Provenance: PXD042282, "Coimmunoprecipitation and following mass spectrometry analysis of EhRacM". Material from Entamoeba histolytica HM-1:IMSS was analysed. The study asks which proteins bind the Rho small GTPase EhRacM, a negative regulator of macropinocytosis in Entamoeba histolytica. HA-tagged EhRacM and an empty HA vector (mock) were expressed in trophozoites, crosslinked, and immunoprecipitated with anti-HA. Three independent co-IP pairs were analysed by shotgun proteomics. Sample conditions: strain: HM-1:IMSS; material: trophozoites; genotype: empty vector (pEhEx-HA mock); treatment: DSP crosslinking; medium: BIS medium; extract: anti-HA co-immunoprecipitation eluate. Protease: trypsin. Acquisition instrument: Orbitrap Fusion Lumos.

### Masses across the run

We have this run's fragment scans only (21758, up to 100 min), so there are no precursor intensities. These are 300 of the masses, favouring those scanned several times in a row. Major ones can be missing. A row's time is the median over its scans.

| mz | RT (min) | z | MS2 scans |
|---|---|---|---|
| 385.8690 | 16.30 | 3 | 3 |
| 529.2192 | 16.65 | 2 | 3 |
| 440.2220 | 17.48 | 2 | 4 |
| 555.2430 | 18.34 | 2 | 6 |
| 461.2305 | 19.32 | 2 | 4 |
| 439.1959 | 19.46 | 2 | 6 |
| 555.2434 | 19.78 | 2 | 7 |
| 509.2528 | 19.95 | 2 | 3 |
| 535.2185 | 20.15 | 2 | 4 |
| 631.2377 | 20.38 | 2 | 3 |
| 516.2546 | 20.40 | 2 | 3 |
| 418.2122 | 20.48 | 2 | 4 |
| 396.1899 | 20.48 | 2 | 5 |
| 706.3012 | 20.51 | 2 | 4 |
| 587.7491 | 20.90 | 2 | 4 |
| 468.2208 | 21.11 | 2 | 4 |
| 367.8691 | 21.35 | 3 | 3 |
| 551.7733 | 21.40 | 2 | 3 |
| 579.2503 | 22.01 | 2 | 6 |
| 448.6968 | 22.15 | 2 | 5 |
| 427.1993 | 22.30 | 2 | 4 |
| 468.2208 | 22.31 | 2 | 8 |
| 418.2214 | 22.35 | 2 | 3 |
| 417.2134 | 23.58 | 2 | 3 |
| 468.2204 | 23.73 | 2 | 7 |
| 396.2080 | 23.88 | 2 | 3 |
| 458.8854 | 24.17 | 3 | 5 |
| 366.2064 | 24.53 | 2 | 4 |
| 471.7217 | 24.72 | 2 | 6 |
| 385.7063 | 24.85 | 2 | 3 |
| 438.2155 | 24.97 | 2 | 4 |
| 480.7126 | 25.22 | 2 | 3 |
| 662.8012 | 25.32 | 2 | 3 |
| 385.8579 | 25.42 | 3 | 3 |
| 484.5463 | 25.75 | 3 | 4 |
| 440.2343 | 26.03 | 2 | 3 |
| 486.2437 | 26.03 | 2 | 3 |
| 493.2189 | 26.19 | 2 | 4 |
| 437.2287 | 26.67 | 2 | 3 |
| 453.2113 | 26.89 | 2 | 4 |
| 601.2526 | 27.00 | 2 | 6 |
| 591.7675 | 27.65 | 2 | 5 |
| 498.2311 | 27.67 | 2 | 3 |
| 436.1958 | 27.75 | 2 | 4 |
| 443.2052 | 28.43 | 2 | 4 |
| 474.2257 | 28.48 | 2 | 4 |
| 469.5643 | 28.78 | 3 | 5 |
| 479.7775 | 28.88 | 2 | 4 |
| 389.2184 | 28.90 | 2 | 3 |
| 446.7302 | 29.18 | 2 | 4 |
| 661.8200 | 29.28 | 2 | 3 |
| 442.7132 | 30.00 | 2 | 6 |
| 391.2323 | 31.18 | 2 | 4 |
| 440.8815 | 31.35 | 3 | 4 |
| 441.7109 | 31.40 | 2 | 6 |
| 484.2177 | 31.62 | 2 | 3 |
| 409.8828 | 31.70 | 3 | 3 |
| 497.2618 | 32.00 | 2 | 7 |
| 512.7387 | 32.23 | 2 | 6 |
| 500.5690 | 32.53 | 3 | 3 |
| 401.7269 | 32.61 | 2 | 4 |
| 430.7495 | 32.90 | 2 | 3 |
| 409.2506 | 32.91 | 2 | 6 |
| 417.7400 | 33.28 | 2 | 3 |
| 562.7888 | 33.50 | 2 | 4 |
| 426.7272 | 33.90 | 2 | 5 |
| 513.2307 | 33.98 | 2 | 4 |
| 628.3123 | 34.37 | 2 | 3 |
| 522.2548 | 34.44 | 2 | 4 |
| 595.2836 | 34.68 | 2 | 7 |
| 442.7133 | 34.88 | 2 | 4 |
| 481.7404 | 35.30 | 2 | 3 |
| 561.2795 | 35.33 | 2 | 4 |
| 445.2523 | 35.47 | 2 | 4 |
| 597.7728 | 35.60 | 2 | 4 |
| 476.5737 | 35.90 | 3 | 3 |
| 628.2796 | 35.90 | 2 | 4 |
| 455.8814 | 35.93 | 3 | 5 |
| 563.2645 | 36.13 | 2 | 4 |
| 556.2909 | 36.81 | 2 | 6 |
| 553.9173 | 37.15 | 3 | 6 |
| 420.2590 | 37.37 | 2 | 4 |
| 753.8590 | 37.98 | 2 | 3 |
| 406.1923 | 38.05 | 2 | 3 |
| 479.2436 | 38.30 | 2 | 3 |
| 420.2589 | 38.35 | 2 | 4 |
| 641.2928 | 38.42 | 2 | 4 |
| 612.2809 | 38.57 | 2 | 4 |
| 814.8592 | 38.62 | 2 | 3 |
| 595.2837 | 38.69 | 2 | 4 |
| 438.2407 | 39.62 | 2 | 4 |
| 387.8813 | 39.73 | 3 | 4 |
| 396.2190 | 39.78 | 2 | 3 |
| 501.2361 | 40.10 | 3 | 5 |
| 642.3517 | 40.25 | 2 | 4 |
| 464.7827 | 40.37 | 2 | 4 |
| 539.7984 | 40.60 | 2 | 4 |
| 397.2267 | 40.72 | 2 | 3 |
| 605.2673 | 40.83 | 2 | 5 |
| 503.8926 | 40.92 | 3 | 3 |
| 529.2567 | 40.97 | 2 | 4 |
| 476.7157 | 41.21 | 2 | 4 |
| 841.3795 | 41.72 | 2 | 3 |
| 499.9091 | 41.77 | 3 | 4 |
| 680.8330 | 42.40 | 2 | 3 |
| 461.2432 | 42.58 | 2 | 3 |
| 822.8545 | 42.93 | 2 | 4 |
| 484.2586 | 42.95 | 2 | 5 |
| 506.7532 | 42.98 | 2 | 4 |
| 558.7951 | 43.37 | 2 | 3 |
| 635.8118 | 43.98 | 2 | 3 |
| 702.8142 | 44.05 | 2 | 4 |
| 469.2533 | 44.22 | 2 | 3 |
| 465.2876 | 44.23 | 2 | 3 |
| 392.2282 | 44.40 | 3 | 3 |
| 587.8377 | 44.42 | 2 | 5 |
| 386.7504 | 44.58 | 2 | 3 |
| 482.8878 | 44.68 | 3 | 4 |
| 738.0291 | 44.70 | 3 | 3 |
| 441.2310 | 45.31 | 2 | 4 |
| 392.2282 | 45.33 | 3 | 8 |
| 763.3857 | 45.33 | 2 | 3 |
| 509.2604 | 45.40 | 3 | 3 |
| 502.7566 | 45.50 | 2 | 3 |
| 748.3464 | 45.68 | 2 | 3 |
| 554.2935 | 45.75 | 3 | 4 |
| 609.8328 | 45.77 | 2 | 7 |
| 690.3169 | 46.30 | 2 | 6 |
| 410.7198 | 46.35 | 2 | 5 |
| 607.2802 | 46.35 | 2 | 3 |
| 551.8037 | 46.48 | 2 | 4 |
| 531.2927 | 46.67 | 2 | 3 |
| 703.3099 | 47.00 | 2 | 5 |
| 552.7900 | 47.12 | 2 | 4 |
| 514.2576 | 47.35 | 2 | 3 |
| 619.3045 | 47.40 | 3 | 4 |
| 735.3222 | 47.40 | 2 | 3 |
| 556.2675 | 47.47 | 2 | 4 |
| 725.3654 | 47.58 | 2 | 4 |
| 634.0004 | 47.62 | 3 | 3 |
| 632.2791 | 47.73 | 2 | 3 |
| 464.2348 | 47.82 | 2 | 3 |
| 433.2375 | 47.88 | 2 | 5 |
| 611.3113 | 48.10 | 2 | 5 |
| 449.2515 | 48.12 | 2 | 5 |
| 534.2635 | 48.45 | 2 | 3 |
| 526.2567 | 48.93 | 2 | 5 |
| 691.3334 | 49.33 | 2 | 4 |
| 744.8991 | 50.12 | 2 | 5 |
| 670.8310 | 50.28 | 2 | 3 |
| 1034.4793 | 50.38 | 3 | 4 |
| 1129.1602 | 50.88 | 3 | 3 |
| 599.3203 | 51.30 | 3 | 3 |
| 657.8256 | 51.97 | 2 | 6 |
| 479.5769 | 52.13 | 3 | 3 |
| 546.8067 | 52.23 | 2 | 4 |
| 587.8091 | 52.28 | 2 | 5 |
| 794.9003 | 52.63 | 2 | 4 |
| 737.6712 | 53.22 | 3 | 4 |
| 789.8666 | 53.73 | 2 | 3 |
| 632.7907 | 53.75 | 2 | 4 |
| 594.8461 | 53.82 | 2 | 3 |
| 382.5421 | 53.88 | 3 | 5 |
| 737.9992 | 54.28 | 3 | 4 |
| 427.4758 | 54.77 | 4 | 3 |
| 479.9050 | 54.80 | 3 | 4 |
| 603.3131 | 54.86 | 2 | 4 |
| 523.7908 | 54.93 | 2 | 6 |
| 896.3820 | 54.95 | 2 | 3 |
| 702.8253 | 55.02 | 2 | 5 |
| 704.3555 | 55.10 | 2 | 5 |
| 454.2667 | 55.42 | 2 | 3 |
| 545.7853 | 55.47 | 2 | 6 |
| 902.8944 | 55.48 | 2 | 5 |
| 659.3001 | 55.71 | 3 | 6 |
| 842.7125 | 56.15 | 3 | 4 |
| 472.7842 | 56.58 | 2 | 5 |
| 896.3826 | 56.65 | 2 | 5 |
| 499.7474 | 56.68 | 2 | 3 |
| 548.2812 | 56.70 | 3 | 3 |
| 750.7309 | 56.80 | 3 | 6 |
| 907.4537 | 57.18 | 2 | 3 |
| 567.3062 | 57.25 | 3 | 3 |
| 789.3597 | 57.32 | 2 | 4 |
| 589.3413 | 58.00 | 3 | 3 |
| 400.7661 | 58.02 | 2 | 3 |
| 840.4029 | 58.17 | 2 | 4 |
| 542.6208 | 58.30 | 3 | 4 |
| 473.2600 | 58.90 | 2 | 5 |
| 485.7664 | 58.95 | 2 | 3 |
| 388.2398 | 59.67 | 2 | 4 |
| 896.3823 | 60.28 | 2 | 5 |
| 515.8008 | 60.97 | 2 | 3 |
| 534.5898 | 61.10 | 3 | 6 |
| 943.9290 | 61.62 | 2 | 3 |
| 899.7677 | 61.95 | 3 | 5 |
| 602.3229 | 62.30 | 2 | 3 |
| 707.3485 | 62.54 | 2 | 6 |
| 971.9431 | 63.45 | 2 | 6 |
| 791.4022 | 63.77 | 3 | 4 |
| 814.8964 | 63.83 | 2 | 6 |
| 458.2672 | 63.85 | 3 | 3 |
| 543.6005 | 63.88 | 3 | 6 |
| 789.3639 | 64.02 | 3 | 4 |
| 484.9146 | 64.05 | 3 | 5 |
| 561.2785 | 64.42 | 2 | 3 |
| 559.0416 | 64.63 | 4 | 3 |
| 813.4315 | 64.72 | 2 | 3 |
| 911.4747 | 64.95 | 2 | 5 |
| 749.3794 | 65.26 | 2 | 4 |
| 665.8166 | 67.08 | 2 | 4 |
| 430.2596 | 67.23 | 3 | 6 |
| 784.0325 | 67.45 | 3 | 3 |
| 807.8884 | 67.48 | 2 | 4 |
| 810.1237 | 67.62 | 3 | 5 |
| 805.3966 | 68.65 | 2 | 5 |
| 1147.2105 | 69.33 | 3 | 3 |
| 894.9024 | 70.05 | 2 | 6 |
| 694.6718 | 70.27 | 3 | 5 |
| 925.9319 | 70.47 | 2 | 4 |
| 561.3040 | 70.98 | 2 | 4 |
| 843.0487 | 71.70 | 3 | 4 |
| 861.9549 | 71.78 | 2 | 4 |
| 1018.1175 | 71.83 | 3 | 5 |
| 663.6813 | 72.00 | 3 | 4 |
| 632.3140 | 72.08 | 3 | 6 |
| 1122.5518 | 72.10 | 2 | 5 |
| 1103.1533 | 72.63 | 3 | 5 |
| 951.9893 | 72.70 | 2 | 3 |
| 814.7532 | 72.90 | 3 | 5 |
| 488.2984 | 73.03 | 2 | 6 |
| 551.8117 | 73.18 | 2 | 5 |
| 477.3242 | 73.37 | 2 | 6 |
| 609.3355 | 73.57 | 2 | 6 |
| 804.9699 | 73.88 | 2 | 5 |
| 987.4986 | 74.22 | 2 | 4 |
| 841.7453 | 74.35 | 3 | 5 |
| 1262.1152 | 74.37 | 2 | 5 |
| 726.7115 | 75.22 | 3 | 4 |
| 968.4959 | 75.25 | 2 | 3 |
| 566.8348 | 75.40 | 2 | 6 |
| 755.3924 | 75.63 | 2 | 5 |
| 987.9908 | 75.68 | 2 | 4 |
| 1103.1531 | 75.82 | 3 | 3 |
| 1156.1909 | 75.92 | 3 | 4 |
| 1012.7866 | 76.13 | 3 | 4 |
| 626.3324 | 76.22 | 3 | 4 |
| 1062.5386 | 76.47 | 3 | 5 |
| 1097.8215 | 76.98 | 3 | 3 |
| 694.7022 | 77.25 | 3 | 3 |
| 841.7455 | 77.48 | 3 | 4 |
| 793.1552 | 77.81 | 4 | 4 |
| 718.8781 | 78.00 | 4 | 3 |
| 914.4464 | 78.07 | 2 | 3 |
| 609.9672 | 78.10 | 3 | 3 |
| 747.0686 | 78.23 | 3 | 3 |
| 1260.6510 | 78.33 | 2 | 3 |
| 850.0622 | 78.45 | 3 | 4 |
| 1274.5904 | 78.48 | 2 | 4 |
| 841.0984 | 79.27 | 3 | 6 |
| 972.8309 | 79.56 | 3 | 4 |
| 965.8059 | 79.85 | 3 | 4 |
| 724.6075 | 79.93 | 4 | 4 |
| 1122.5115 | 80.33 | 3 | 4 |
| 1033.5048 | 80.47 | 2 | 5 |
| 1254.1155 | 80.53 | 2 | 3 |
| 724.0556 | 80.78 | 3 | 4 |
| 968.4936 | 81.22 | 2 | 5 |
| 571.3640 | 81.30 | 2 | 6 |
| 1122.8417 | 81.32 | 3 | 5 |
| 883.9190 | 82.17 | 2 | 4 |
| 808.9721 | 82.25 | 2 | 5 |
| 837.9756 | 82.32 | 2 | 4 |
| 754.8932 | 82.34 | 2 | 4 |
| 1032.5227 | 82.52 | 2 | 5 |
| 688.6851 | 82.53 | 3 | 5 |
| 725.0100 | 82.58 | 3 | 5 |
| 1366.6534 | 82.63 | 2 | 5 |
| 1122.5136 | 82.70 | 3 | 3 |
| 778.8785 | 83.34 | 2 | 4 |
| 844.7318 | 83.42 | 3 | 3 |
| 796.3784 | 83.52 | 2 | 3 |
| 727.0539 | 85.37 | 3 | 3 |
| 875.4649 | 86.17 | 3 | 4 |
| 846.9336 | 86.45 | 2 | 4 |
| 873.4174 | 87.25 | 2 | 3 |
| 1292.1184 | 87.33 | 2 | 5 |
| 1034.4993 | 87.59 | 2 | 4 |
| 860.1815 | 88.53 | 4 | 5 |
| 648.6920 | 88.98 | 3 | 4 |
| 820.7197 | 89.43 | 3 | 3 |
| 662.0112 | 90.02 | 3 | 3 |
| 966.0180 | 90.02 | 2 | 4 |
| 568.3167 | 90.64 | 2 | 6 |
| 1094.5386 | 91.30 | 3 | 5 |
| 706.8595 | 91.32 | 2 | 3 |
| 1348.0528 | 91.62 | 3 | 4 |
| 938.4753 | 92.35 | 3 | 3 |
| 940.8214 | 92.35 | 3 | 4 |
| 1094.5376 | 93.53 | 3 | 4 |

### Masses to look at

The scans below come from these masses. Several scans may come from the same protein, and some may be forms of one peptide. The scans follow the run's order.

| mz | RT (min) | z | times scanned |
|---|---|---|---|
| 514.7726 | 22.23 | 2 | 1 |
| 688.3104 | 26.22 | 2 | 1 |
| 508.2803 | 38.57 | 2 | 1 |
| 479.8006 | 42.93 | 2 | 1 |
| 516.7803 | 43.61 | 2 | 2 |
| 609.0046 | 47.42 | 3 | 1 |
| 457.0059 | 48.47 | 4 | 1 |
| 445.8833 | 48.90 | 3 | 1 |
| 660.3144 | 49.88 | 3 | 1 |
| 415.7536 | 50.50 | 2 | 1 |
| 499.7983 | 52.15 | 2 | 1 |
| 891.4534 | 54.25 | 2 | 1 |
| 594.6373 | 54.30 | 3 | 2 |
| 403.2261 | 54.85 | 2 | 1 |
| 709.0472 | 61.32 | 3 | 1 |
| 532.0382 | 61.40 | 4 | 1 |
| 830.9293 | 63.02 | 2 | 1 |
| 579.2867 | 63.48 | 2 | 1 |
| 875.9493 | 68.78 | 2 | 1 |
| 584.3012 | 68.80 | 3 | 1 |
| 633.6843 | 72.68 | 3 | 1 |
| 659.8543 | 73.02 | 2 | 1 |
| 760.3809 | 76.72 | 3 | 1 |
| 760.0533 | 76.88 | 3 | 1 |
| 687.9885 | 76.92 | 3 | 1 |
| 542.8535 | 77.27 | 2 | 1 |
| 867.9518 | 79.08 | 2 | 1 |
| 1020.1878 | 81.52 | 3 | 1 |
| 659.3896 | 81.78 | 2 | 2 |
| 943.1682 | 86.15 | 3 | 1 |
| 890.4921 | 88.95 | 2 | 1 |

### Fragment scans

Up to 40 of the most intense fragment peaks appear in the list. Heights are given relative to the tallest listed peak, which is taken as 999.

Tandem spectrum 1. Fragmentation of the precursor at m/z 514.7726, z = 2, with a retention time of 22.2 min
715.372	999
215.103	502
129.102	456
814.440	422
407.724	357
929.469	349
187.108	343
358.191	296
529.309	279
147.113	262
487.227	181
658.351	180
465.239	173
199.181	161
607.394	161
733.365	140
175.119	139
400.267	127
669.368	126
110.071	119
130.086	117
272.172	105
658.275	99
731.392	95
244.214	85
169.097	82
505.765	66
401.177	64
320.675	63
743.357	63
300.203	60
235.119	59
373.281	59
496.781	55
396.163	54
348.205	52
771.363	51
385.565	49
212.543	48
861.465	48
Likeliest peptide: VDVGEEKPR (high)
From: Lysine--tRNA ligase (EHI_047810, C4M7X2)
Assignments: 175.119 (y1), 187.108 (a2), 215.103 (b2), 272.172 (y2), 320.675 (y5-18^2), 358.191 (y6^2), 400.267 (y3), 407.724 (y7^2), 465.239 (y8^2), 505.765 (parent-18^2), 529.309 (y4), 658.351 (y5), 715.372 (y6), 814.440 (y7), 929.469 (y8)

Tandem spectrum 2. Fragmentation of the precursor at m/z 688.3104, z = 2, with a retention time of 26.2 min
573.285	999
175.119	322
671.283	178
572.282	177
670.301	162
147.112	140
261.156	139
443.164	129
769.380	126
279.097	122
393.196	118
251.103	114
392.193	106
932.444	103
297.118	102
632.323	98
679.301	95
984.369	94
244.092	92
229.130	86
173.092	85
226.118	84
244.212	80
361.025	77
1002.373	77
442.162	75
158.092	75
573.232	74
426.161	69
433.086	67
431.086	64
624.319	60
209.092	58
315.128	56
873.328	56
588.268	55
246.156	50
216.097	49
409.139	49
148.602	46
Likeliest peptide: EANEYHEEINK (high)
From: Uncharacterized protein (EHI_155250, C4LW78)
Assignments: 147.112 (y1), 173.092 (a2), 261.156 (y2), 297.118 (b3-18), 315.128 (b3), 426.161 (b4-18), 588.268 (y9^2), 632.323 (y5), 679.301 (parent-18^2), 769.380 (y6), 873.328 (b7), 932.444 (y7), 984.369 (b8-18), 1002.373 (b8)

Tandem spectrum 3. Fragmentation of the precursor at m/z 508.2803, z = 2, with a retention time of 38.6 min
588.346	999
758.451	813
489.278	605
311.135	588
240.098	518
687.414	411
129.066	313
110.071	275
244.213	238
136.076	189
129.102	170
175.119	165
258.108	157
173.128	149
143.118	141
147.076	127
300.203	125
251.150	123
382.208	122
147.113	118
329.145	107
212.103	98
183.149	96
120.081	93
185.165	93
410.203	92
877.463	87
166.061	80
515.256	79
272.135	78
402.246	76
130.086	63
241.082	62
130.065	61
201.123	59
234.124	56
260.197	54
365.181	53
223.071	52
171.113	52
Likeliest peptide: EQAVVSLNR (high)
From: Uncharacterized protein (EHI_155250, C4LW78)
Assignments: 143.118 (int(AV-28)), 171.113 (int(AV)), 173.128 (int(SL-28)), 175.119 (y1), 201.123 (int(SL)), 240.098 (b2-18), 241.082 (b2-17), 258.108 (b2), 272.135 (y2-17), 311.135 (b3-18), 329.145 (b3), 402.246 (y3), 410.203 (b4-18), 489.278 (y4), 588.346 (y5), 687.414 (y6), 758.451 (y7)

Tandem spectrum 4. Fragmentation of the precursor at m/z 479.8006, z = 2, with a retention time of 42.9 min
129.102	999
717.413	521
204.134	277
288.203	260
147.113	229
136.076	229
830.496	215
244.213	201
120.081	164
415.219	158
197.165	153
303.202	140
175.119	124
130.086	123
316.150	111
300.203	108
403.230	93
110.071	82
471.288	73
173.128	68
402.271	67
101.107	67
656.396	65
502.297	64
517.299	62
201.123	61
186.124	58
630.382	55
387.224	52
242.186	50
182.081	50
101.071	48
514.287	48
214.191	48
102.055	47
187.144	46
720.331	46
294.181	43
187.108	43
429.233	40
Likeliest peptide: KISIDVVGK (high)
From: Lysine--tRNA ligase (EHI_047810, C4M7X2)
Assignments: 101.107 (a1), 129.102 (y1-18), 130.086 (y1-17), 147.113 (y1), 186.124 (y2-18), 187.108 (y2-17), 204.134 (y2), 214.191 (a2), 242.186 (b2), 303.202 (y3), 316.150 (int(SID)), 402.271 (y4), 415.219 (int(SIDV)), 429.233 (int(ISID)), 471.288 (parent-17^2), 517.299 (y5), 630.382 (y6), 656.396 (b6), 717.413 (y7), 830.496 (y8)

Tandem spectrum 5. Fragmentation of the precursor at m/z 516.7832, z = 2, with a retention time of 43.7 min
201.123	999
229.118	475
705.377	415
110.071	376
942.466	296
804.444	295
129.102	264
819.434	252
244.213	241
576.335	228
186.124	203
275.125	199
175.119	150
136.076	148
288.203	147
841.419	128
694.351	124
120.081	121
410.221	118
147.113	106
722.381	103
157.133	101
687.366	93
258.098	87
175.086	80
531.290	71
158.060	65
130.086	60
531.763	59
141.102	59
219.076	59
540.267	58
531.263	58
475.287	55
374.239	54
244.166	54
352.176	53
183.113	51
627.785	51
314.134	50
Likeliest peptide: DLVETTNIK (high)
From: Uncharacterized protein (EHI_155250, C4LW78)
Assignments: 129.102 (y1-18), 130.086 (y1-17), 147.113 (y1), 201.123 (a2), 229.118 (b2), 374.239 (y3), 475.287 (y4), 540.267 (b5-18), 576.335 (y5), 687.366 (y6-18), 705.377 (y6), 804.444 (y7)

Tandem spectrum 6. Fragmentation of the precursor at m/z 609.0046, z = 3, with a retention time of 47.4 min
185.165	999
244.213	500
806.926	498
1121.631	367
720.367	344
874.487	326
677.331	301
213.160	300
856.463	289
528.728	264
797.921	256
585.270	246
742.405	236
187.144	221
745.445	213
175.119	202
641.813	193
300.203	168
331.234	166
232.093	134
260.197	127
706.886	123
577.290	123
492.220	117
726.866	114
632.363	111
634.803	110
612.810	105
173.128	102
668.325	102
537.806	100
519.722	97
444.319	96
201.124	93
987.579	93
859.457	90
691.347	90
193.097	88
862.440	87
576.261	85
Likeliest peptide: IVEAGPHPNSEHLLALK (high)
From: Lysine--tRNA ligase (EHI_047810, C4M7X2)
Assignments: 185.165 (a2), 213.160 (b2), 260.197 (y2), 331.234 (y3), 444.319 (y4), 634.803 (b12^2), 691.347 (b13^2), 706.886 (y13^2), 742.405 (y14^2), 797.921 (y15-18^2), 806.926 (y15^2), 856.463 (y16^2), 1121.631 (y10)
Likely interfering peptide: SGSLELDELKK (2+, m/z 609.83): 232.093 (b3), 632.363 (y5), 745.445 (y6), 874.487 (y7), 987.579 (y8)

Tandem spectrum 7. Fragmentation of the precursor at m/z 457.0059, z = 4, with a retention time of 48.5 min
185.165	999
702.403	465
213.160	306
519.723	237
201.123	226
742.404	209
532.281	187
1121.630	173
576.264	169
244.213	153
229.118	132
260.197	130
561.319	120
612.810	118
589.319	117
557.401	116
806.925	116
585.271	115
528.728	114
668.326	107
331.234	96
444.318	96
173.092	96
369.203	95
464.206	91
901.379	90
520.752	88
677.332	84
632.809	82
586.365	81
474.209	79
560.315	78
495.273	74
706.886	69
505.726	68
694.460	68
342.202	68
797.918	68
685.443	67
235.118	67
The same neutral mass as scan 6, in a different charge state. Recurring here: scan 6's b2, y2, y3, y4, y10, y13^2, y14^2 and y15^2.
Likeliest peptide: IVEAGPHPNSEHLLALK (high)
From: Lysine--tRNA ligase (EHI_047810, C4M7X2)
Assignments: 185.165 (a2), 201.123 (int(VE-28)), 213.160 (b2), 229.118 (int(VE)), 235.118 (int(PH)), 260.197 (y2), 331.234 (y3), 342.202 (b3), 444.318 (y4), 495.273 (y14^3), 557.401 (y5), 561.319 (y10^2), 694.460 (y6), 706.886 (y13^2), 742.404 (y14^2), 797.918 (y15-18^2), 806.925 (y15^2), 1121.630 (y10)

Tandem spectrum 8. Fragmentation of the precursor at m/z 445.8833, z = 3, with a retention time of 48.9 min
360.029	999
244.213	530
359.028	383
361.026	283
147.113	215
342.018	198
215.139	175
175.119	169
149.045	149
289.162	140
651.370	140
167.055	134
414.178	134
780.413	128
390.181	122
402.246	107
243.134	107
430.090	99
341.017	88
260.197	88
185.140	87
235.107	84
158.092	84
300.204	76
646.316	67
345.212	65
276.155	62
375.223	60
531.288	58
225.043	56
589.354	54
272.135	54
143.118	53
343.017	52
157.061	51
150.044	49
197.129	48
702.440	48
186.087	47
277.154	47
Likeliest peptide: FEHLYDEINR (fairly high)
From: Uncharacterized protein (EHI_155250, C4LW78)
Assignments: 158.092 (y1-17), 175.119 (y1), 272.135 (y2-17), 289.162 (y2), 402.246 (y3), 414.178 (b3), 531.288 (y4), 646.316 (y5)

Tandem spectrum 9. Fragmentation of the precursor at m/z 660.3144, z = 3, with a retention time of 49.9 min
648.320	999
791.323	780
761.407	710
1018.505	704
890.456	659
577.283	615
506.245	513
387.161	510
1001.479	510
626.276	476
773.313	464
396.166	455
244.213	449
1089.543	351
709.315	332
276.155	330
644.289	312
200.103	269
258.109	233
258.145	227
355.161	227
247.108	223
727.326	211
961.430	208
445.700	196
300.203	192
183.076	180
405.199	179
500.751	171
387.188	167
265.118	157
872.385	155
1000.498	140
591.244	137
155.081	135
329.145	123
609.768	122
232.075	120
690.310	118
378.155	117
Likeliest peptide: EAKEDAM[+15.9949]VAQELAATEEK (high)
From: Lysine--tRNA ligase (EHI_047810, C4M7X2)
Assignments: 183.076 (b2-18), 200.103 (int(AQ)), 258.109 (int(QE)), 258.145 (y2-18), 276.155 (y2), 329.145 (int(AQE)), 387.161 (b7-18^2), 387.188 (y3-18), 396.166 (b7^2), 405.199 (y3), 445.700 (b8^2), 500.751 (y9-18^2), 506.245 (y4), 577.283 (y5), 609.768 (b11^2), 626.276 (b6-18), 644.289 (b6), 648.320 (y6), 727.326 (b7-64), 761.407 (y7), 773.313 (b7-18), 791.323 (b7), 872.385 (b8-18), 961.430 (b9), 1000.498 (y9-18), 1001.479 (y9-17), 1018.505 (y9), 1089.543 (y10)

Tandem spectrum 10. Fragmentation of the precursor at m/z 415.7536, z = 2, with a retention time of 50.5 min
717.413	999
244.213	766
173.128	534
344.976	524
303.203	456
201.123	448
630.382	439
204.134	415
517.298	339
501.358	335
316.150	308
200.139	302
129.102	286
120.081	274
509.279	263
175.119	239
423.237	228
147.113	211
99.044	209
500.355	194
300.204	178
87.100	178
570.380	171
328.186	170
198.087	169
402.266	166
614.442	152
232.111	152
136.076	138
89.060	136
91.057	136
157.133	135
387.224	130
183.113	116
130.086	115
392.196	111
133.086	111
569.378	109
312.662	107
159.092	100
Compared with scan 4, the neutral mass is about 128.09 Da lighter. Recurring here: scan 4's y1, y2, y3, y5, y6 and y7.
Likeliest peptide: ISIDVVGK (high)
From: Lysine--tRNA ligase (EHI_047810, C4M7X2)
Assignments: 129.102 (y1-18), 130.086 (y1-17), 147.113 (y1), 173.128 (a2), 183.113 (b2-18), 201.123 (b2), 204.134 (y2), 303.203 (y3), 316.150 (int(SID)), 328.186 (int(IDV)), 517.298 (y5), 630.382 (y6), 717.413 (y7)

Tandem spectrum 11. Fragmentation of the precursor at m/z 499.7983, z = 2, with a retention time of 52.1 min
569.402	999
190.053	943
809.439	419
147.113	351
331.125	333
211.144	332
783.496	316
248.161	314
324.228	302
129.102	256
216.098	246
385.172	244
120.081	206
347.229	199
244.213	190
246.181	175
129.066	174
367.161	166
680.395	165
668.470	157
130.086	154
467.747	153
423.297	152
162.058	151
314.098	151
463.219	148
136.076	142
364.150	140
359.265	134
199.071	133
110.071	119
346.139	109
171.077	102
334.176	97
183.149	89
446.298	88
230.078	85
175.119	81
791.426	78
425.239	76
Likeliest peptide: TNDVPLIVK (high)
From: Lysine--tRNA ligase (EHI_047810, C4M7X2)
Assignments: 129.102 (y1-18), 130.086 (y1-17), 147.113 (y1), 199.071 (b2-17), 216.098 (b2), 246.181 (y2), 314.098 (b3-17), 324.228 (int(PLI)), 331.125 (b3), 359.265 (y3), 423.297 (int(VPLI)), 425.239 (int(DVPL)), 569.402 (y5), 668.470 (y6), 783.496 (y7)

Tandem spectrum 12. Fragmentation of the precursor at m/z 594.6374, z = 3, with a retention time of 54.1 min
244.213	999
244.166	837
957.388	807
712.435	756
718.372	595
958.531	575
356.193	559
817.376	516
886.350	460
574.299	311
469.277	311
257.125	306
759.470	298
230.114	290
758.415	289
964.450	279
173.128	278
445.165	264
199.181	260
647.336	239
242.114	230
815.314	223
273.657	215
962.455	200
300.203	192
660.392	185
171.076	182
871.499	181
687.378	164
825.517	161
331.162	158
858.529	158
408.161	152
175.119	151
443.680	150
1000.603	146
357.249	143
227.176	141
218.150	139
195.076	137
Likeliest peptide: FC[+57.0215]HPSADAAIGAQVIPK (fairly high)
From: Lysine--tRNA ligase (EHI_047810, C4M7X2)
Assignments: 244.166 (y2), 257.125 (int(GAQ)), 356.193 (int(GAQV)), 357.249 (y3), 408.161 (b7^2), 443.680 (b8^2), 445.165 (b3), 712.435 (y7), 815.314 (b7), 825.517 (y8), 886.350 (b8), 957.388 (b9)
Likely interfering peptide: TQSLAINLGDR (2+, m/z 594.32): 175.119 (y1), 230.114 (b2), 687.378 (y6), 758.415 (y7), 871.499 (y8), 958.531 (y9)

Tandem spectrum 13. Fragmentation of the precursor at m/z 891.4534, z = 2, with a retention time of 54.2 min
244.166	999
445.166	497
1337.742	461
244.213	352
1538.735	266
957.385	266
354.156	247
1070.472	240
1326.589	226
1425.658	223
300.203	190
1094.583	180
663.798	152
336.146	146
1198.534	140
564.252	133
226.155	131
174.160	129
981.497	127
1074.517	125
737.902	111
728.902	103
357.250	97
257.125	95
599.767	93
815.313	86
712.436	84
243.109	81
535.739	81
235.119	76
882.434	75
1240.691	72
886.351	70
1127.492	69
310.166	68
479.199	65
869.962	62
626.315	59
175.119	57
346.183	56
Same neutral mass as scan 12, at another charge and at about the same time. Recurring here: scan 12's b3, b7, b8, b9, y2, y3 and y7.
Likeliest peptide: FC[+57.0215]HPSADAAIGAQVIPK (high)
From: Lysine--tRNA ligase (EHI_047810, C4M7X2)
Assignments: 226.155 (y2-18), 235.119 (int(HP)), 244.166 (y2), 257.125 (int(GAQ)), 357.250 (y3), 445.166 (b3), 479.199 (b9^2), 535.739 (b10^2), 564.252 (b11^2), 599.767 (b12^2), 663.798 (b13^2), 712.436 (y7), 728.902 (y15-18^2), 737.902 (y15^2), 815.313 (b7), 886.351 (b8), 957.385 (b9), 1070.472 (b10), 1127.492 (b11), 1198.534 (b12), 1240.691 (y13), 1326.589 (b13), 1337.742 (y14), 1425.658 (b14), 1538.735 (b15)

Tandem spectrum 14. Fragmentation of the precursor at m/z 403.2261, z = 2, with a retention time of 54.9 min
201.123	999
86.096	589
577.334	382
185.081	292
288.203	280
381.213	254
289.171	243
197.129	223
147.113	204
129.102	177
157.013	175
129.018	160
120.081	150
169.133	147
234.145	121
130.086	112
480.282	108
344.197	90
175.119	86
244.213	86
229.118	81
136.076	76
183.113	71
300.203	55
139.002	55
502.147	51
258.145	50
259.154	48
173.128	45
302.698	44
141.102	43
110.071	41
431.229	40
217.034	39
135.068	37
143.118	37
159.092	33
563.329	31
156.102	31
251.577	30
Likeliest peptide: DLPVFSK (fairly high)
From: Uncharacterized protein (EHI_155250, C4LW78)
Assignments: 86.096 (imm L/I), 120.081 (imm F), 129.102 (y1-18), 130.086 (y1-17), 147.113 (y1), 169.133 (int(PV-28)), 197.129 (int(PV)), 201.123 (a2), 229.118 (b2), 234.145 (y2), 289.171 (y5^2), 344.197 (int(PVF)), 381.213 (y3), 431.229 (int(PVFS)), 480.282 (y4), 577.334 (y5)

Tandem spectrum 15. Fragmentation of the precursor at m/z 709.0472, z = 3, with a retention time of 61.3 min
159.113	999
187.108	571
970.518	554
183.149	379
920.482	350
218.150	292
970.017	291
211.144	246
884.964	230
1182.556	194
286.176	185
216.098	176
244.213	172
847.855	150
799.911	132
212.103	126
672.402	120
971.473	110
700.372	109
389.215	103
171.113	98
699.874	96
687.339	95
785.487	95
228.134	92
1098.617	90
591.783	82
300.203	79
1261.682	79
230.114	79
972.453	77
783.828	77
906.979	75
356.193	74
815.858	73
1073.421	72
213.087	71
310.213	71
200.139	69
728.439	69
Likeliest peptide: SVVAGLAEHYKPEELLNQK (high)
From: Lysine--tRNA ligase (EHI_047810, C4M7X2)
Assignments: 159.113 (a2), 171.113 (int(VA)), 187.108 (b2), 200.139 (int(LN-28)), 228.134 (int(LN)), 286.176 (b3), 356.193 (int(LNQ)), 389.215 (y3), 699.874 (y11^2), 700.372 (y11^2 iso1), 799.911 (y13^2), 884.964 (y15^2), 920.482 (y16^2), 970.017 (y17^2), 970.518 (y8), 1098.617 (y9), 1261.682 (y10)

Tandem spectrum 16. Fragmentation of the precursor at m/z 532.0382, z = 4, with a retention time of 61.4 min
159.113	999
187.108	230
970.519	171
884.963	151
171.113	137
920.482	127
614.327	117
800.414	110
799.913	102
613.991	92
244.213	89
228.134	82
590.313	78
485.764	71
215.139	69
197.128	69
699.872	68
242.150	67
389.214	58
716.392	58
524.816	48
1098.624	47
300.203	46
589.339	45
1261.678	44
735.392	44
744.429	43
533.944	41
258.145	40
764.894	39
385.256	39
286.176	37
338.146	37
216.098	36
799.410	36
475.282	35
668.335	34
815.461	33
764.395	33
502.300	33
Same neutral mass as scan 15, in a different charge state and at about the same time. The peaks in common include that scan's y3, y8, y9, y10, y11^2, y13^2, y15^2 and y16^2.
Likeliest peptide: SVVAGLAEHYKPEELLNQK (high)
From: Lysine--tRNA ligase (EHI_047810, C4M7X2)
Assignments: 159.113 (a2), 171.113 (int(VA)), 187.108 (b2), 228.134 (int(LN)), 242.150 (int(AGL)), 258.145 (y2-17), 286.176 (b3), 338.146 (int(AEH)), 389.214 (y3), 485.764 (y8^2), 502.300 (y4), 590.313 (y15^3), 613.991 (y16^3), 614.327 (y16^3 iso1), 699.872 (y11^2), 744.429 (y6), 764.395 (y12^2), 764.894 (y12^2 iso1), 799.913 (y13^2), 800.414 (y13^2 iso1), 884.963 (y15^2), 920.482 (y16^2), 970.519 (y8), 1098.624 (y9), 1261.678 (y10)

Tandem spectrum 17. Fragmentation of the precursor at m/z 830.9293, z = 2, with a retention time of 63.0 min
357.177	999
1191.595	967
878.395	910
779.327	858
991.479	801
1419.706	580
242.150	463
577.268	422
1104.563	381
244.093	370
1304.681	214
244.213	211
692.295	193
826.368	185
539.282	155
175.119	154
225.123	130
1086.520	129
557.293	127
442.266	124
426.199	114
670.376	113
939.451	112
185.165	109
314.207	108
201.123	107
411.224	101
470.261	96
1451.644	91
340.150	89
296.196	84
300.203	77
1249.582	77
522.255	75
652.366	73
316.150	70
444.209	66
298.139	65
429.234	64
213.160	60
Likeliest peptide: IQDISLLVSDSNSNR (high)
From: Uncharacterized protein (EHI_155250, C4LW78)
Assignments: 175.119 (y1), 201.123 (int(IS)), 225.123 (b2-17), 242.150 (b2), 244.093 (int(QD)), 296.196 (int(ISL-18)), 298.139 (int(DIS-18)), 314.207 (int(ISL)), 316.150 (int(DIS)), 340.150 (b3-17), 357.177 (b3), 429.234 (int(DISL)), 442.266 (a4), 444.209 (int(QDIS)), 470.261 (b4), 539.282 (b5-18), 557.293 (b5), 577.268 (y5), 652.366 (b6-18), 670.376 (b6), 692.295 (y6), 779.327 (y7), 878.395 (y8), 991.479 (y9), 1104.563 (y10), 1191.595 (y11), 1304.681 (y12), 1419.706 (y13)
Likely interfering peptide: VLNSYFIGQDSTYR (2+, m/z 831.91): 213.160 (b2), 826.368 (y7), 939.451 (y8), 1086.520 (y9), 1249.582 (y10)

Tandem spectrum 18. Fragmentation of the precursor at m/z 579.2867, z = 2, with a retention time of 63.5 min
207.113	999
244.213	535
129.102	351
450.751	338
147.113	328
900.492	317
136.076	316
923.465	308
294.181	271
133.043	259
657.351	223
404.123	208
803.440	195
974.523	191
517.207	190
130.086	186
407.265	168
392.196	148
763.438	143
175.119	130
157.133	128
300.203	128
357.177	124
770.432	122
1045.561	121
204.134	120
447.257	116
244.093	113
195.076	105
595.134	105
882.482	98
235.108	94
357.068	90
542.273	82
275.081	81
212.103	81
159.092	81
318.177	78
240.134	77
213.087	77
Likeliest peptide: SFC[+57.0215]NEIIFK (high)
From: Uncharacterized protein (EHI_155250, C4LW78)
Assignments: 129.102 (y1-18), 130.086 (y1-17), 133.043 (imm C(cam)), 147.113 (y1), 207.113 (a2), 235.108 (b2), 294.181 (y2), 357.177 (int(NEI)), 404.123 (int(C[+57.0215]NE)), 407.265 (y3), 517.207 (int(C[+57.0215]NEI)), 763.438 (y6), 923.465 (y7)

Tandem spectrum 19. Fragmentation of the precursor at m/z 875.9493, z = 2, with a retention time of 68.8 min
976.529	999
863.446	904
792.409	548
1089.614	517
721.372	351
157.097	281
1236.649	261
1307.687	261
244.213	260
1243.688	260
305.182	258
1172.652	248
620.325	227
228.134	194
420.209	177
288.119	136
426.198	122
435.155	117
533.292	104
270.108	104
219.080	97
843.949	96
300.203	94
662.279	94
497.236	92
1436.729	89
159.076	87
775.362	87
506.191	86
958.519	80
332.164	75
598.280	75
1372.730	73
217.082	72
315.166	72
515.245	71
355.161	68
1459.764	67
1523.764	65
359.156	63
Likeliest peptide: GVASEAM[+15.9949]ILAATSLDGTK (high)
From: Lysine--tRNA ligase (EHI_047810, C4M7X2)
Assignments: 157.097 (b2), 159.076 (int(AS)), 217.082 (int(SE)), 219.080 (int(AM[+15.9949])), 228.134 (b3), 270.108 (int(ASE-18)), 288.119 (int(ASE)), 305.182 (y3), 315.166 (b4), 332.164 (int(AM[+15.9949]I)), 359.156 (int(ASEA)), 420.209 (y4), 426.198 (b5-18), 435.155 (int(SEAM[+15.9949])), 497.236 (b6-18), 515.245 (b6), 533.292 (y5), 598.280 (b7-64), 620.325 (y6), 662.279 (b7), 721.372 (y7), 775.362 (b8), 792.409 (y8), 843.949 (parent-64^2), 863.446 (y9), 958.519 (y10-18), 976.529 (y10), 1089.614 (y11), 1172.652 (y12-64), 1236.649 (y12), 1243.688 (y13-64), 1307.687 (y13), 1372.730 (y14-64), 1436.729 (y14), 1459.764 (y15-64), 1523.764 (y15)

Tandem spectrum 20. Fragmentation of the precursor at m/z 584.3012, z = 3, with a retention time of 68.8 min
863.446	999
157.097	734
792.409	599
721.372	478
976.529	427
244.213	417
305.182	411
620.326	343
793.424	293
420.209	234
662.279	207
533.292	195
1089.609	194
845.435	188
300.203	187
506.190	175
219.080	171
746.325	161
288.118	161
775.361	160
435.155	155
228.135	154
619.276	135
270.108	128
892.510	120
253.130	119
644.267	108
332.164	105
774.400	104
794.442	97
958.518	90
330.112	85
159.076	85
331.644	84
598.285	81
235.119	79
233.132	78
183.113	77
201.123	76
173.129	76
The same neutral mass as scan 19, at another charge and at about the same time. The peaks in common include that scan's y4, y5, y6, y7, y8, y9, y10 and y11.
Likeliest peptide: GVASEAM[+15.9949]ILAATSLDGTK (high)
From: Lysine--tRNA ligase (EHI_047810, C4M7X2)
Assignments: 157.097 (b2), 159.076 (int(AS)), 173.129 (int(SL-28)), 183.113 (int(SL-18)), 201.123 (int(SL)), 219.080 (int(AM[+15.9949])), 228.135 (b3), 270.108 (int(ASE-18)), 288.118 (int(ASE)), 305.182 (y3), 332.164 (int(AM[+15.9949]I)), 420.209 (y4), 435.155 (int(SEAM[+15.9949])), 533.292 (y5), 598.285 (b7-64), 620.326 (y6), 644.267 (b7-18), 662.279 (b7), 721.372 (y7), 774.400 (y8-18), 775.361 (b8), 792.409 (y8), 845.435 (y9-18), 863.446 (y9), 958.518 (y10-18), 976.529 (y10), 1089.609 (y11)

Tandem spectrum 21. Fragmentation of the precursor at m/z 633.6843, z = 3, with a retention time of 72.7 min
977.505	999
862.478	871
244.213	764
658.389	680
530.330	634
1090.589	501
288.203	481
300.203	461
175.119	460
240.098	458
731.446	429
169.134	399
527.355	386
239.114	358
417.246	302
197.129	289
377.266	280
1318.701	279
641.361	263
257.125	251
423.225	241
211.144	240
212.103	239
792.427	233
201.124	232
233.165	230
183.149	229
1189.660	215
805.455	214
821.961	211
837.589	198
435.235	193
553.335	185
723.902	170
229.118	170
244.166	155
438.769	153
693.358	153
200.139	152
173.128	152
Likeliest peptide: QQPVKEVLDGFQLEIR (high)
From: Lysine--tRNA ligase (EHI_047810, C4M7X2)
Assignments: 169.134 (int(PV-28)), 175.119 (y1), 197.129 (int(PV)), 201.124 (int(EV-28)), 229.118 (int(EV)), 239.114 (b2-18), 240.098 (b2-17), 257.125 (b2), 288.203 (y2), 417.246 (y3), 423.225 (y7-17^2), 435.235 (b4-18), 530.330 (y4), 553.335 (int(PVKEV)), 641.361 (y5-17), 658.389 (y5), 693.358 (b6-17), 723.902 (y12^2), 792.427 (b7-17), 805.455 (y6), 821.961 (y14^2), 862.478 (y7), 977.505 (y8), 1090.589 (y9), 1189.660 (y10), 1318.701 (y11)

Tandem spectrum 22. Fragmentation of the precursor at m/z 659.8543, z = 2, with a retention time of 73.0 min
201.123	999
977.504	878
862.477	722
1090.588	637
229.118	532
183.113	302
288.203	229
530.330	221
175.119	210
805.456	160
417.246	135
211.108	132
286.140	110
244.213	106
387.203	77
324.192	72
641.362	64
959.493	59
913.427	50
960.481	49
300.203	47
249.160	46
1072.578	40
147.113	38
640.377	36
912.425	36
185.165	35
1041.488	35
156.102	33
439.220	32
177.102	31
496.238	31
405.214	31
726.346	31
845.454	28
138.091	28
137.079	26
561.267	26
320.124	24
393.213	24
Against scan 21, the neutral mass is about 580.34 Da lighter. Recurring here: that scan's y1, y2, y3, y4, y6, y7, y8 and y9.
Likeliest peptide: EVLDGFQLEIR (high)
From: Lysine--tRNA ligase (EHI_047810, C4M7X2)
Assignments: 175.119 (y1), 201.123 (a2), 211.108 (b2-18), 229.118 (b2), 286.140 (int(LDG)), 288.203 (y2), 320.124 (int(DGF)), 324.192 (b3-18), 417.246 (y3), 439.220 (b4-18), 496.238 (b5-18), 530.330 (y4), 640.377 (y5-18), 641.362 (y5-17), 805.456 (y6), 845.454 (y7-17), 862.477 (y7), 959.493 (y8-18), 960.481 (y8-17), 977.504 (y8), 1072.578 (y9-18), 1090.588 (y9)

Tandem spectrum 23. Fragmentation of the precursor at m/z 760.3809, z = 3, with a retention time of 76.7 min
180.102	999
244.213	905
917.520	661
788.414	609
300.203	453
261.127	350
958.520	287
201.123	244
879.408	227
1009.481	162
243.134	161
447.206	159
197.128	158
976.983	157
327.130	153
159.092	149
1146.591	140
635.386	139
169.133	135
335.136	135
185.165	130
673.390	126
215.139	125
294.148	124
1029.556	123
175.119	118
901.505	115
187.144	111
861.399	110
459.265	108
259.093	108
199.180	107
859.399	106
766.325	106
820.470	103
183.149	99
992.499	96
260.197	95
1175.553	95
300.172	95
Likeliest peptide: DKEYETILEEAGLN[+0.9840]GENIIK (high)
From: Uncharacterized protein (EHI_155250, C4LW78)
Assignments: 187.144 (y3^2), 260.197 (y2), 300.172 (y5-17^2), 673.390 (y6), 766.325 (b6), 788.414 (y7), 861.399 (b7-18), 879.408 (b7), 901.505 (y8), 958.520 (y9), 992.499 (b8), 1029.556 (y10)

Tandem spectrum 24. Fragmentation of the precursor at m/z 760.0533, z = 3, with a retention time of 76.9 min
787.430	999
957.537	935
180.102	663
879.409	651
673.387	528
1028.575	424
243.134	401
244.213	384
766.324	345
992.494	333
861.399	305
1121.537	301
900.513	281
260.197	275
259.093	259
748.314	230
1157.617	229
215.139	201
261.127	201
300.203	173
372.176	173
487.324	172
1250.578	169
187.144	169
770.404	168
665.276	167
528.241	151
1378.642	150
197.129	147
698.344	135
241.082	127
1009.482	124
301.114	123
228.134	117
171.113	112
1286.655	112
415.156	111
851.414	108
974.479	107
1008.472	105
Against scan 23, the neutral mass is about 0.98 Da lighter. Shared peaks include scan 23's b6, b7, b8, y2, y3^2 and y6. Shifted by that mass: scan 23's y7 to 787.430, y8 to 900.513, y9 to 957.537, y10 to 1028.575.
Likeliest peptide: DKEYETILEEAGLNGENIIK (high)
From: Uncharacterized protein (EHI_155250, C4LW78)
Assignments: 171.113 (int(GL)), 187.144 (y3^2), 197.129 (int(TI-18)), 215.139 (int(TI)), 228.134 (int(LN)), 241.082 (int(EE-18)), 243.134 (int(LE)), 259.093 (int(EE)), 260.197 (y2), 301.114 (int(NGE)), 372.176 (int(LEE)), 415.156 (int(NGEN)), 487.324 (y4), 665.276 (b5), 673.387 (y6), 748.314 (b6-18), 766.324 (b6), 770.404 (y7-17), 787.430 (y7), 851.414 (a7), 861.399 (b7-18), 879.409 (b7), 900.513 (y8), 957.537 (y9), 974.479 (b8-18), 992.494 (b8), 1028.575 (y10), 1121.537 (b9), 1157.617 (y11), 1250.578 (b10), 1286.655 (y12), 1378.642 (b12)

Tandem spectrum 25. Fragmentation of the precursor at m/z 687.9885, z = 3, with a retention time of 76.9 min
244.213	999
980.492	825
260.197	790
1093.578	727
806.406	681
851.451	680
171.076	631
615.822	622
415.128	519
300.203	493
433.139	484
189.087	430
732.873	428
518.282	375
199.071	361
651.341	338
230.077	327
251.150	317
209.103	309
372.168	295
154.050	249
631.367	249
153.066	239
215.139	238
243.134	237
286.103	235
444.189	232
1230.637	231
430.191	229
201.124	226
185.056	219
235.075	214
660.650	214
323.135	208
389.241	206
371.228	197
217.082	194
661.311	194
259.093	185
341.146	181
Likeliest peptide: ESSM[+15.9949]FYAHLEGYIEEIK (high)
From: Uncharacterized protein (EHI_155250, C4LW78)
Assignments: 189.087 (a2), 199.071 (b2-18), 209.103 (int(AH)), 215.139 (int(LE-28)), 217.082 (b2), 235.075 (int(SM[+15.9949])), 243.134 (int(LE)), 251.150 (int(HL)), 259.093 (int(EE)), 260.197 (y2), 286.103 (b3-18), 371.228 (y3-18), 372.168 (int(YAH)), 389.241 (y3), 433.139 (b4-18), 518.282 (y4), 615.822 (y10^2), 631.367 (y5), 651.341 (y11^2), 732.873 (y12^2), 806.406 (y13^2), 851.451 (y7), 980.492 (y8), 1093.578 (y9), 1230.637 (y10)

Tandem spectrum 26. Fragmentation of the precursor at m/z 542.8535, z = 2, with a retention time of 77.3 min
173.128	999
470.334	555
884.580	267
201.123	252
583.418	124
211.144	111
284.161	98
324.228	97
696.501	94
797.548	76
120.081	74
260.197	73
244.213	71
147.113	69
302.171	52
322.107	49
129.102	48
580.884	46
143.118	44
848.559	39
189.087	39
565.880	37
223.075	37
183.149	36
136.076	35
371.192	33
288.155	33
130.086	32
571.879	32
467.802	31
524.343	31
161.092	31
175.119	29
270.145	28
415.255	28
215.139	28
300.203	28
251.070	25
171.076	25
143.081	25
Likeliest peptide: SLSTLIPLIK (high)
From: AAA family ATPase, putative (EHI_069210, C4LWK9)
Assignments: 129.102 (y1-18), 130.086 (y1-17), 147.113 (y1), 161.092 (int(ST-28)), 171.076 (int(ST-18)), 173.128 (a2), 183.149 (int(IP-28)), 189.087 (int(ST)), 201.123 (b2), 211.144 (int(IP)), 215.139 (int(TL)), 260.197 (y2), 270.145 (b3-18), 284.161 (int(LST-18)), 288.155 (b3), 302.171 (int(LST)), 324.228 (int(LIP)), 371.192 (b4-18), 415.255 (int(LSTL)), 470.334 (y4), 583.418 (y5), 696.501 (y6), 797.548 (y7), 884.580 (y8)

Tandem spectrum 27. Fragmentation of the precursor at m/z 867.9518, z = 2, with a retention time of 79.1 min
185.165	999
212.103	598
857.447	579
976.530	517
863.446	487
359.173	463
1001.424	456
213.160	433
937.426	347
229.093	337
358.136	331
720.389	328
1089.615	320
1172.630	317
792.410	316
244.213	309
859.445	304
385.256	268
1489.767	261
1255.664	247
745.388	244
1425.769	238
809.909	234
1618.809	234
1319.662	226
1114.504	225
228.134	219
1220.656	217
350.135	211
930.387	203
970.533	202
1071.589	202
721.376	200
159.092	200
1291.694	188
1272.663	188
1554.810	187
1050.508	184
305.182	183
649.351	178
Compared with scan 20, the neutral mass is about 15.99 Da lighter. Recurring here: scan 20's b3, y3, y7, y8, y9, y10 and y11.
Likeliest peptide: GVASEAMILAATSLDGTK (high)
From: Lysine--tRNA ligase (EHI_047810, C4M7X2)
Assignments: 228.134 (b3), 305.182 (y3), 721.376 (y7), 745.388 (y15-18^2), 792.410 (y8), 859.445 (parent-17^2), 863.446 (y9), 976.530 (y10), 1089.615 (y11), 1220.656 (y12), 1291.694 (y13), 1489.767 (y15-18)
Likely interfering peptide: VINNEFGIVEGLM[+15.9949]TTIHATTATQK (3+, m/z 868.78): 213.160 (b2), 649.351 (y6), 720.389 (y7), 857.447 (y8), 970.533 (y9), 1172.630 (y11), 1319.662 (y12), 1618.809 (y15)

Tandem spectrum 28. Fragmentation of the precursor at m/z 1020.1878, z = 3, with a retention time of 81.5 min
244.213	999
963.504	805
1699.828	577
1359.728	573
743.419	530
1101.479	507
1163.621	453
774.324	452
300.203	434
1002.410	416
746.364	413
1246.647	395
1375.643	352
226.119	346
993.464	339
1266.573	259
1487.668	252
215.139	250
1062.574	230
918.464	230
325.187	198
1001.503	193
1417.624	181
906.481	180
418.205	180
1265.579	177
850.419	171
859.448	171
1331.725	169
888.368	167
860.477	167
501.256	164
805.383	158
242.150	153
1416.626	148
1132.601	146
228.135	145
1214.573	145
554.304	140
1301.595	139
Likeliest peptide: HPPSGLSEITLNIPQVSWDQIGGNEEIK (fairly high)
From: AAA family ATPase, putative (EHI_069210, C4LWK9)
Assignments: 228.135 (int(IGG)), 325.187 (int(NIP)), 501.256 (y4-17), 746.364 (y7), 805.383 (b8), 850.419 (y15^2), 859.448 (y8), 918.464 (b9), 1001.503 (b10-18), 1132.601 (b11), 1246.647 (b12), 1331.725 (a13), 1359.728 (b13), 1375.643 (y12), 1699.828 (y15)
Likely interfering peptide: GITGC[+57.0215]EVDSQTIYGNDAITVGYPNPFLR (3+, m/z 1019.83): 743.419 (y6), 906.481 (y7), 963.504 (y8), 1062.574 (y9), 1163.621 (y10)

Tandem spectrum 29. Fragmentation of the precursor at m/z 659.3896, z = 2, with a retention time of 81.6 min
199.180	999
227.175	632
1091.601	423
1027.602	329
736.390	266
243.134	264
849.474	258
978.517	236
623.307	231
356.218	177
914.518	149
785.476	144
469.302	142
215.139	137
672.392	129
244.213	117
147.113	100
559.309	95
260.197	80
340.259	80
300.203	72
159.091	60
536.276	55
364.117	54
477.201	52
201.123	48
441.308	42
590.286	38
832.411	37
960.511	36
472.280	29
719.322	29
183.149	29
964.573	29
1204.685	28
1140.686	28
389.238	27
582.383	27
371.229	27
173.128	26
Likeliest peptide: IILEIISM[+15.9949]ELK (high)
From: Uncharacterized protein (EHI_155250, C4LW78)
Assignments: 147.113 (y1), 173.128 (int(IS-28)), 199.180 (a2), 201.123 (int(IS)), 215.139 (int(LE-28)), 227.175 (b2), 243.134 (int(LE)), 260.197 (y2), 340.259 (b3), 356.218 (int(ILE)), 364.117 (int(SM[+15.9949]E)), 371.229 (y3-18), 389.238 (y3), 441.308 (a4), 469.302 (b4), 472.280 (y4-64), 477.201 (int(ISM[+15.9949]E)), 536.276 (y4), 559.309 (y5-64), 582.383 (b5), 623.307 (y5), 672.392 (y6-64), 736.390 (y6), 785.476 (y7-64), 849.474 (y7), 914.518 (y8-64), 960.511 (y8-18), 978.517 (y8), 1027.602 (y9-64), 1091.601 (y9), 1140.686 (y10-64), 1204.685 (y10)

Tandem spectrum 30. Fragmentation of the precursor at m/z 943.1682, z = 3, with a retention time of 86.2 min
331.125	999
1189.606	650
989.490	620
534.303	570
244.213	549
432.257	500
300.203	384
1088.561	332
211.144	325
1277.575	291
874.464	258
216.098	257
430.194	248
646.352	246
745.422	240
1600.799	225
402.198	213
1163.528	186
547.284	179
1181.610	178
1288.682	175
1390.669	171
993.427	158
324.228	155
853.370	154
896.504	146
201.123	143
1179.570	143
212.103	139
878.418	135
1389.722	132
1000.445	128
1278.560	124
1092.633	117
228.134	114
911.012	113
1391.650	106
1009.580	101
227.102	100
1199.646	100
Likeliest peptide: TNDVPLIVKDTELTVTVDEVVDGTVR (high)
From: Lysine--tRNA ligase (EHI_047810, C4M7X2)
Assignments: 201.123 (int(TV)), 211.144 (int(PL)), 216.098 (b2), 324.228 (int(PLI)), 331.125 (b3), 402.198 (a4), 430.194 (b4), 432.257 (y4), 547.284 (y5), 646.352 (y6), 745.422 (y7), 874.464 (y8), 911.012 (b17-18^2), 989.490 (y9), 1088.561 (y10), 1189.606 (y11), 1288.682 (y12), 1389.722 (y13)

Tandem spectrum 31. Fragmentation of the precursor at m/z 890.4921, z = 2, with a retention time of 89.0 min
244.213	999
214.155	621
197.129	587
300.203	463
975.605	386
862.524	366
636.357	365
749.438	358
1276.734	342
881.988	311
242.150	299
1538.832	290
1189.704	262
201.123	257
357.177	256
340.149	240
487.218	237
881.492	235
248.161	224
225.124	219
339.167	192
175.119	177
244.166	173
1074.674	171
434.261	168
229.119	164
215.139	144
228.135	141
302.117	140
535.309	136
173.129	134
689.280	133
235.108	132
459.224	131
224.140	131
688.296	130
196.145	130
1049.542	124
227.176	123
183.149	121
Likeliest peptide: QLDFSDVLLLTTSVTK (high)
From: AAA family ATPase, putative (EHI_069210, C4LWK9)
Assignments: 173.129 (int(VT-28)), 197.129 (int(LT-18)), 201.123 (int(VT)), 214.155 (a2), 215.139 (int(LT)), 224.140 (b2-18), 225.124 (b2-17), 227.176 (int(LL)), 229.119 (int(LD)), 235.108 (int(FS)), 242.150 (b2), 248.161 (y2), 339.167 (b3-18), 340.149 (b3-17), 357.177 (b3), 434.261 (y4), 487.218 (b4-17), 535.309 (y5), 636.357 (y6), 688.296 (b6-18), 689.280 (b6-17), 749.438 (y7), 862.524 (y8), 881.492 (parent-18^2), 881.988 (parent-18^2 iso1), 975.605 (y9), 1074.674 (y10), 1189.704 (y11), 1276.734 (y12), 1538.832 (y14)

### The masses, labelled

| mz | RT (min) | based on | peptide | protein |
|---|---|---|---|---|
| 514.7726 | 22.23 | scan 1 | VDVGEEKPR | Lysine--tRNA ligase (C4M7X2) |
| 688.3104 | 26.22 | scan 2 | EANEYHEEINK | Uncharacterized protein (C4LW78) |
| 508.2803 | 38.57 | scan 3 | EQAVVSLNR | Uncharacterized protein (C4LW78) |
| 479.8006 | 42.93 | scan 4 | KISIDVVGK | Lysine--tRNA ligase (C4M7X2) |
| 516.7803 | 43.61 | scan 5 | DLVETTNIK | Uncharacterized protein (C4LW78) |
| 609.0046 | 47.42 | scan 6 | IVEAGPHPNSEHLLALK | Lysine--tRNA ligase (C4M7X2) |
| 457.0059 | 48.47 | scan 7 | IVEAGPHPNSEHLLALK | Lysine--tRNA ligase (C4M7X2) |
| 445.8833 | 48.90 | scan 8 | FEHLYDEINR | Uncharacterized protein (C4LW78) |
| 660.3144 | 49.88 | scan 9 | EAKEDAM[+15.9949]VAQELAATEEK | Lysine--tRNA ligase (C4M7X2) |
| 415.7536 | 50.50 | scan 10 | ISIDVVGK | Lysine--tRNA ligase (C4M7X2) |
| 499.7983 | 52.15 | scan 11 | TNDVPLIVK | Lysine--tRNA ligase (C4M7X2) |
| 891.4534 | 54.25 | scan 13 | FC[+57.0215]HPSADAAIGAQVIPK | Lysine--tRNA ligase (C4M7X2) |
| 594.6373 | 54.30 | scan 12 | FC[+57.0215]HPSADAAIGAQVIPK | Lysine--tRNA ligase (C4M7X2) |
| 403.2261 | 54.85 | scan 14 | DLPVFSK | Uncharacterized protein (C4LW78) |
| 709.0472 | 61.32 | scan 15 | SVVAGLAEHYKPEELLNQK | Lysine--tRNA ligase (C4M7X2) |
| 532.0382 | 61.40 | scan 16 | SVVAGLAEHYKPEELLNQK | Lysine--tRNA ligase (C4M7X2) |
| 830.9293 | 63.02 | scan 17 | IQDISLLVSDSNSNR | Uncharacterized protein (C4LW78) |
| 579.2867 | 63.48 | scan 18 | SFC[+57.0215]NEIIFK | Uncharacterized protein (C4LW78) |
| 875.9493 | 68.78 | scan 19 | GVASEAM[+15.9949]ILAATSLDGTK | Lysine--tRNA ligase (C4M7X2) |
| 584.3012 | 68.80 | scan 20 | GVASEAM[+15.9949]ILAATSLDGTK | Lysine--tRNA ligase (C4M7X2) |
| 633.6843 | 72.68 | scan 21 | QQPVKEVLDGFQLEIR | Lysine--tRNA ligase (C4M7X2) |
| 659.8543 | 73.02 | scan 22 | EVLDGFQLEIR | Lysine--tRNA ligase (C4M7X2) |
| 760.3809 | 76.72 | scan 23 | DKEYETILEEAGLN[+0.9840]GENIIK | Uncharacterized protein (C4LW78) |
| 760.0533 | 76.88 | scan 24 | DKEYETILEEAGLNGENIIK | Uncharacterized protein (C4LW78) |
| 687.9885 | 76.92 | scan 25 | ESSM[+15.9949]FYAHLEGYIEEIK | Uncharacterized protein (C4LW78) |
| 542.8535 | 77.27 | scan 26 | SLSTLIPLIK | AAA family ATPase, putative (C4LWK9) |
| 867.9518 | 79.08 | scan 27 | GVASEAMILAATSLDGTK | Lysine--tRNA ligase (C4M7X2) |
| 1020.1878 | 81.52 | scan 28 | HPPSGLSEITLNIPQVSWDQIGGNEEIK | AAA family ATPase, putative (C4LWK9) |
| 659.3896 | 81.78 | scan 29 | IILEIISM[+15.9949]ELK | Uncharacterized protein (C4LW78) |
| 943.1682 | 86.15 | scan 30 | TNDVPLIVKDTELTVTVDEVVDGTVR | Lysine--tRNA ligase (C4M7X2) |
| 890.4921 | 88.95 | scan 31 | QLDFSDVLLLTTSVTK | AAA family ATPase, putative (C4LWK9) |

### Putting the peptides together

- Scans 1, 4, 6, 7, 9, 10, 11, 12, 13, 15, 16, 19, 20, 21, 22, 27 and 30: 12 peptides of Lysine--tRNA ligase (EHI_047810, C4M7X2). These scans cover residues 571-588, 601-616, 620-664, 678-695, 698-714, 724-732 and 744-769 of its 769 residues.
- Scans 2, 3, 5, 8, 14, 17, 18, 23, 24, 25 and 29: 10 peptides of Uncharacterized protein (EHI_155250, C4LW78). These scans cover residues 9-32, 53-61, 77-93, 167-177, 206-214, 220-250, 328-334 and 336-345 of its 351 residues.
- Scans 26, 28 and 31: 3 peptides of AAA family ATPase, putative (EHI_069210, C4LWK9). These scans cover residues 237-252, 309-318 and 320-347 of its 595 residues.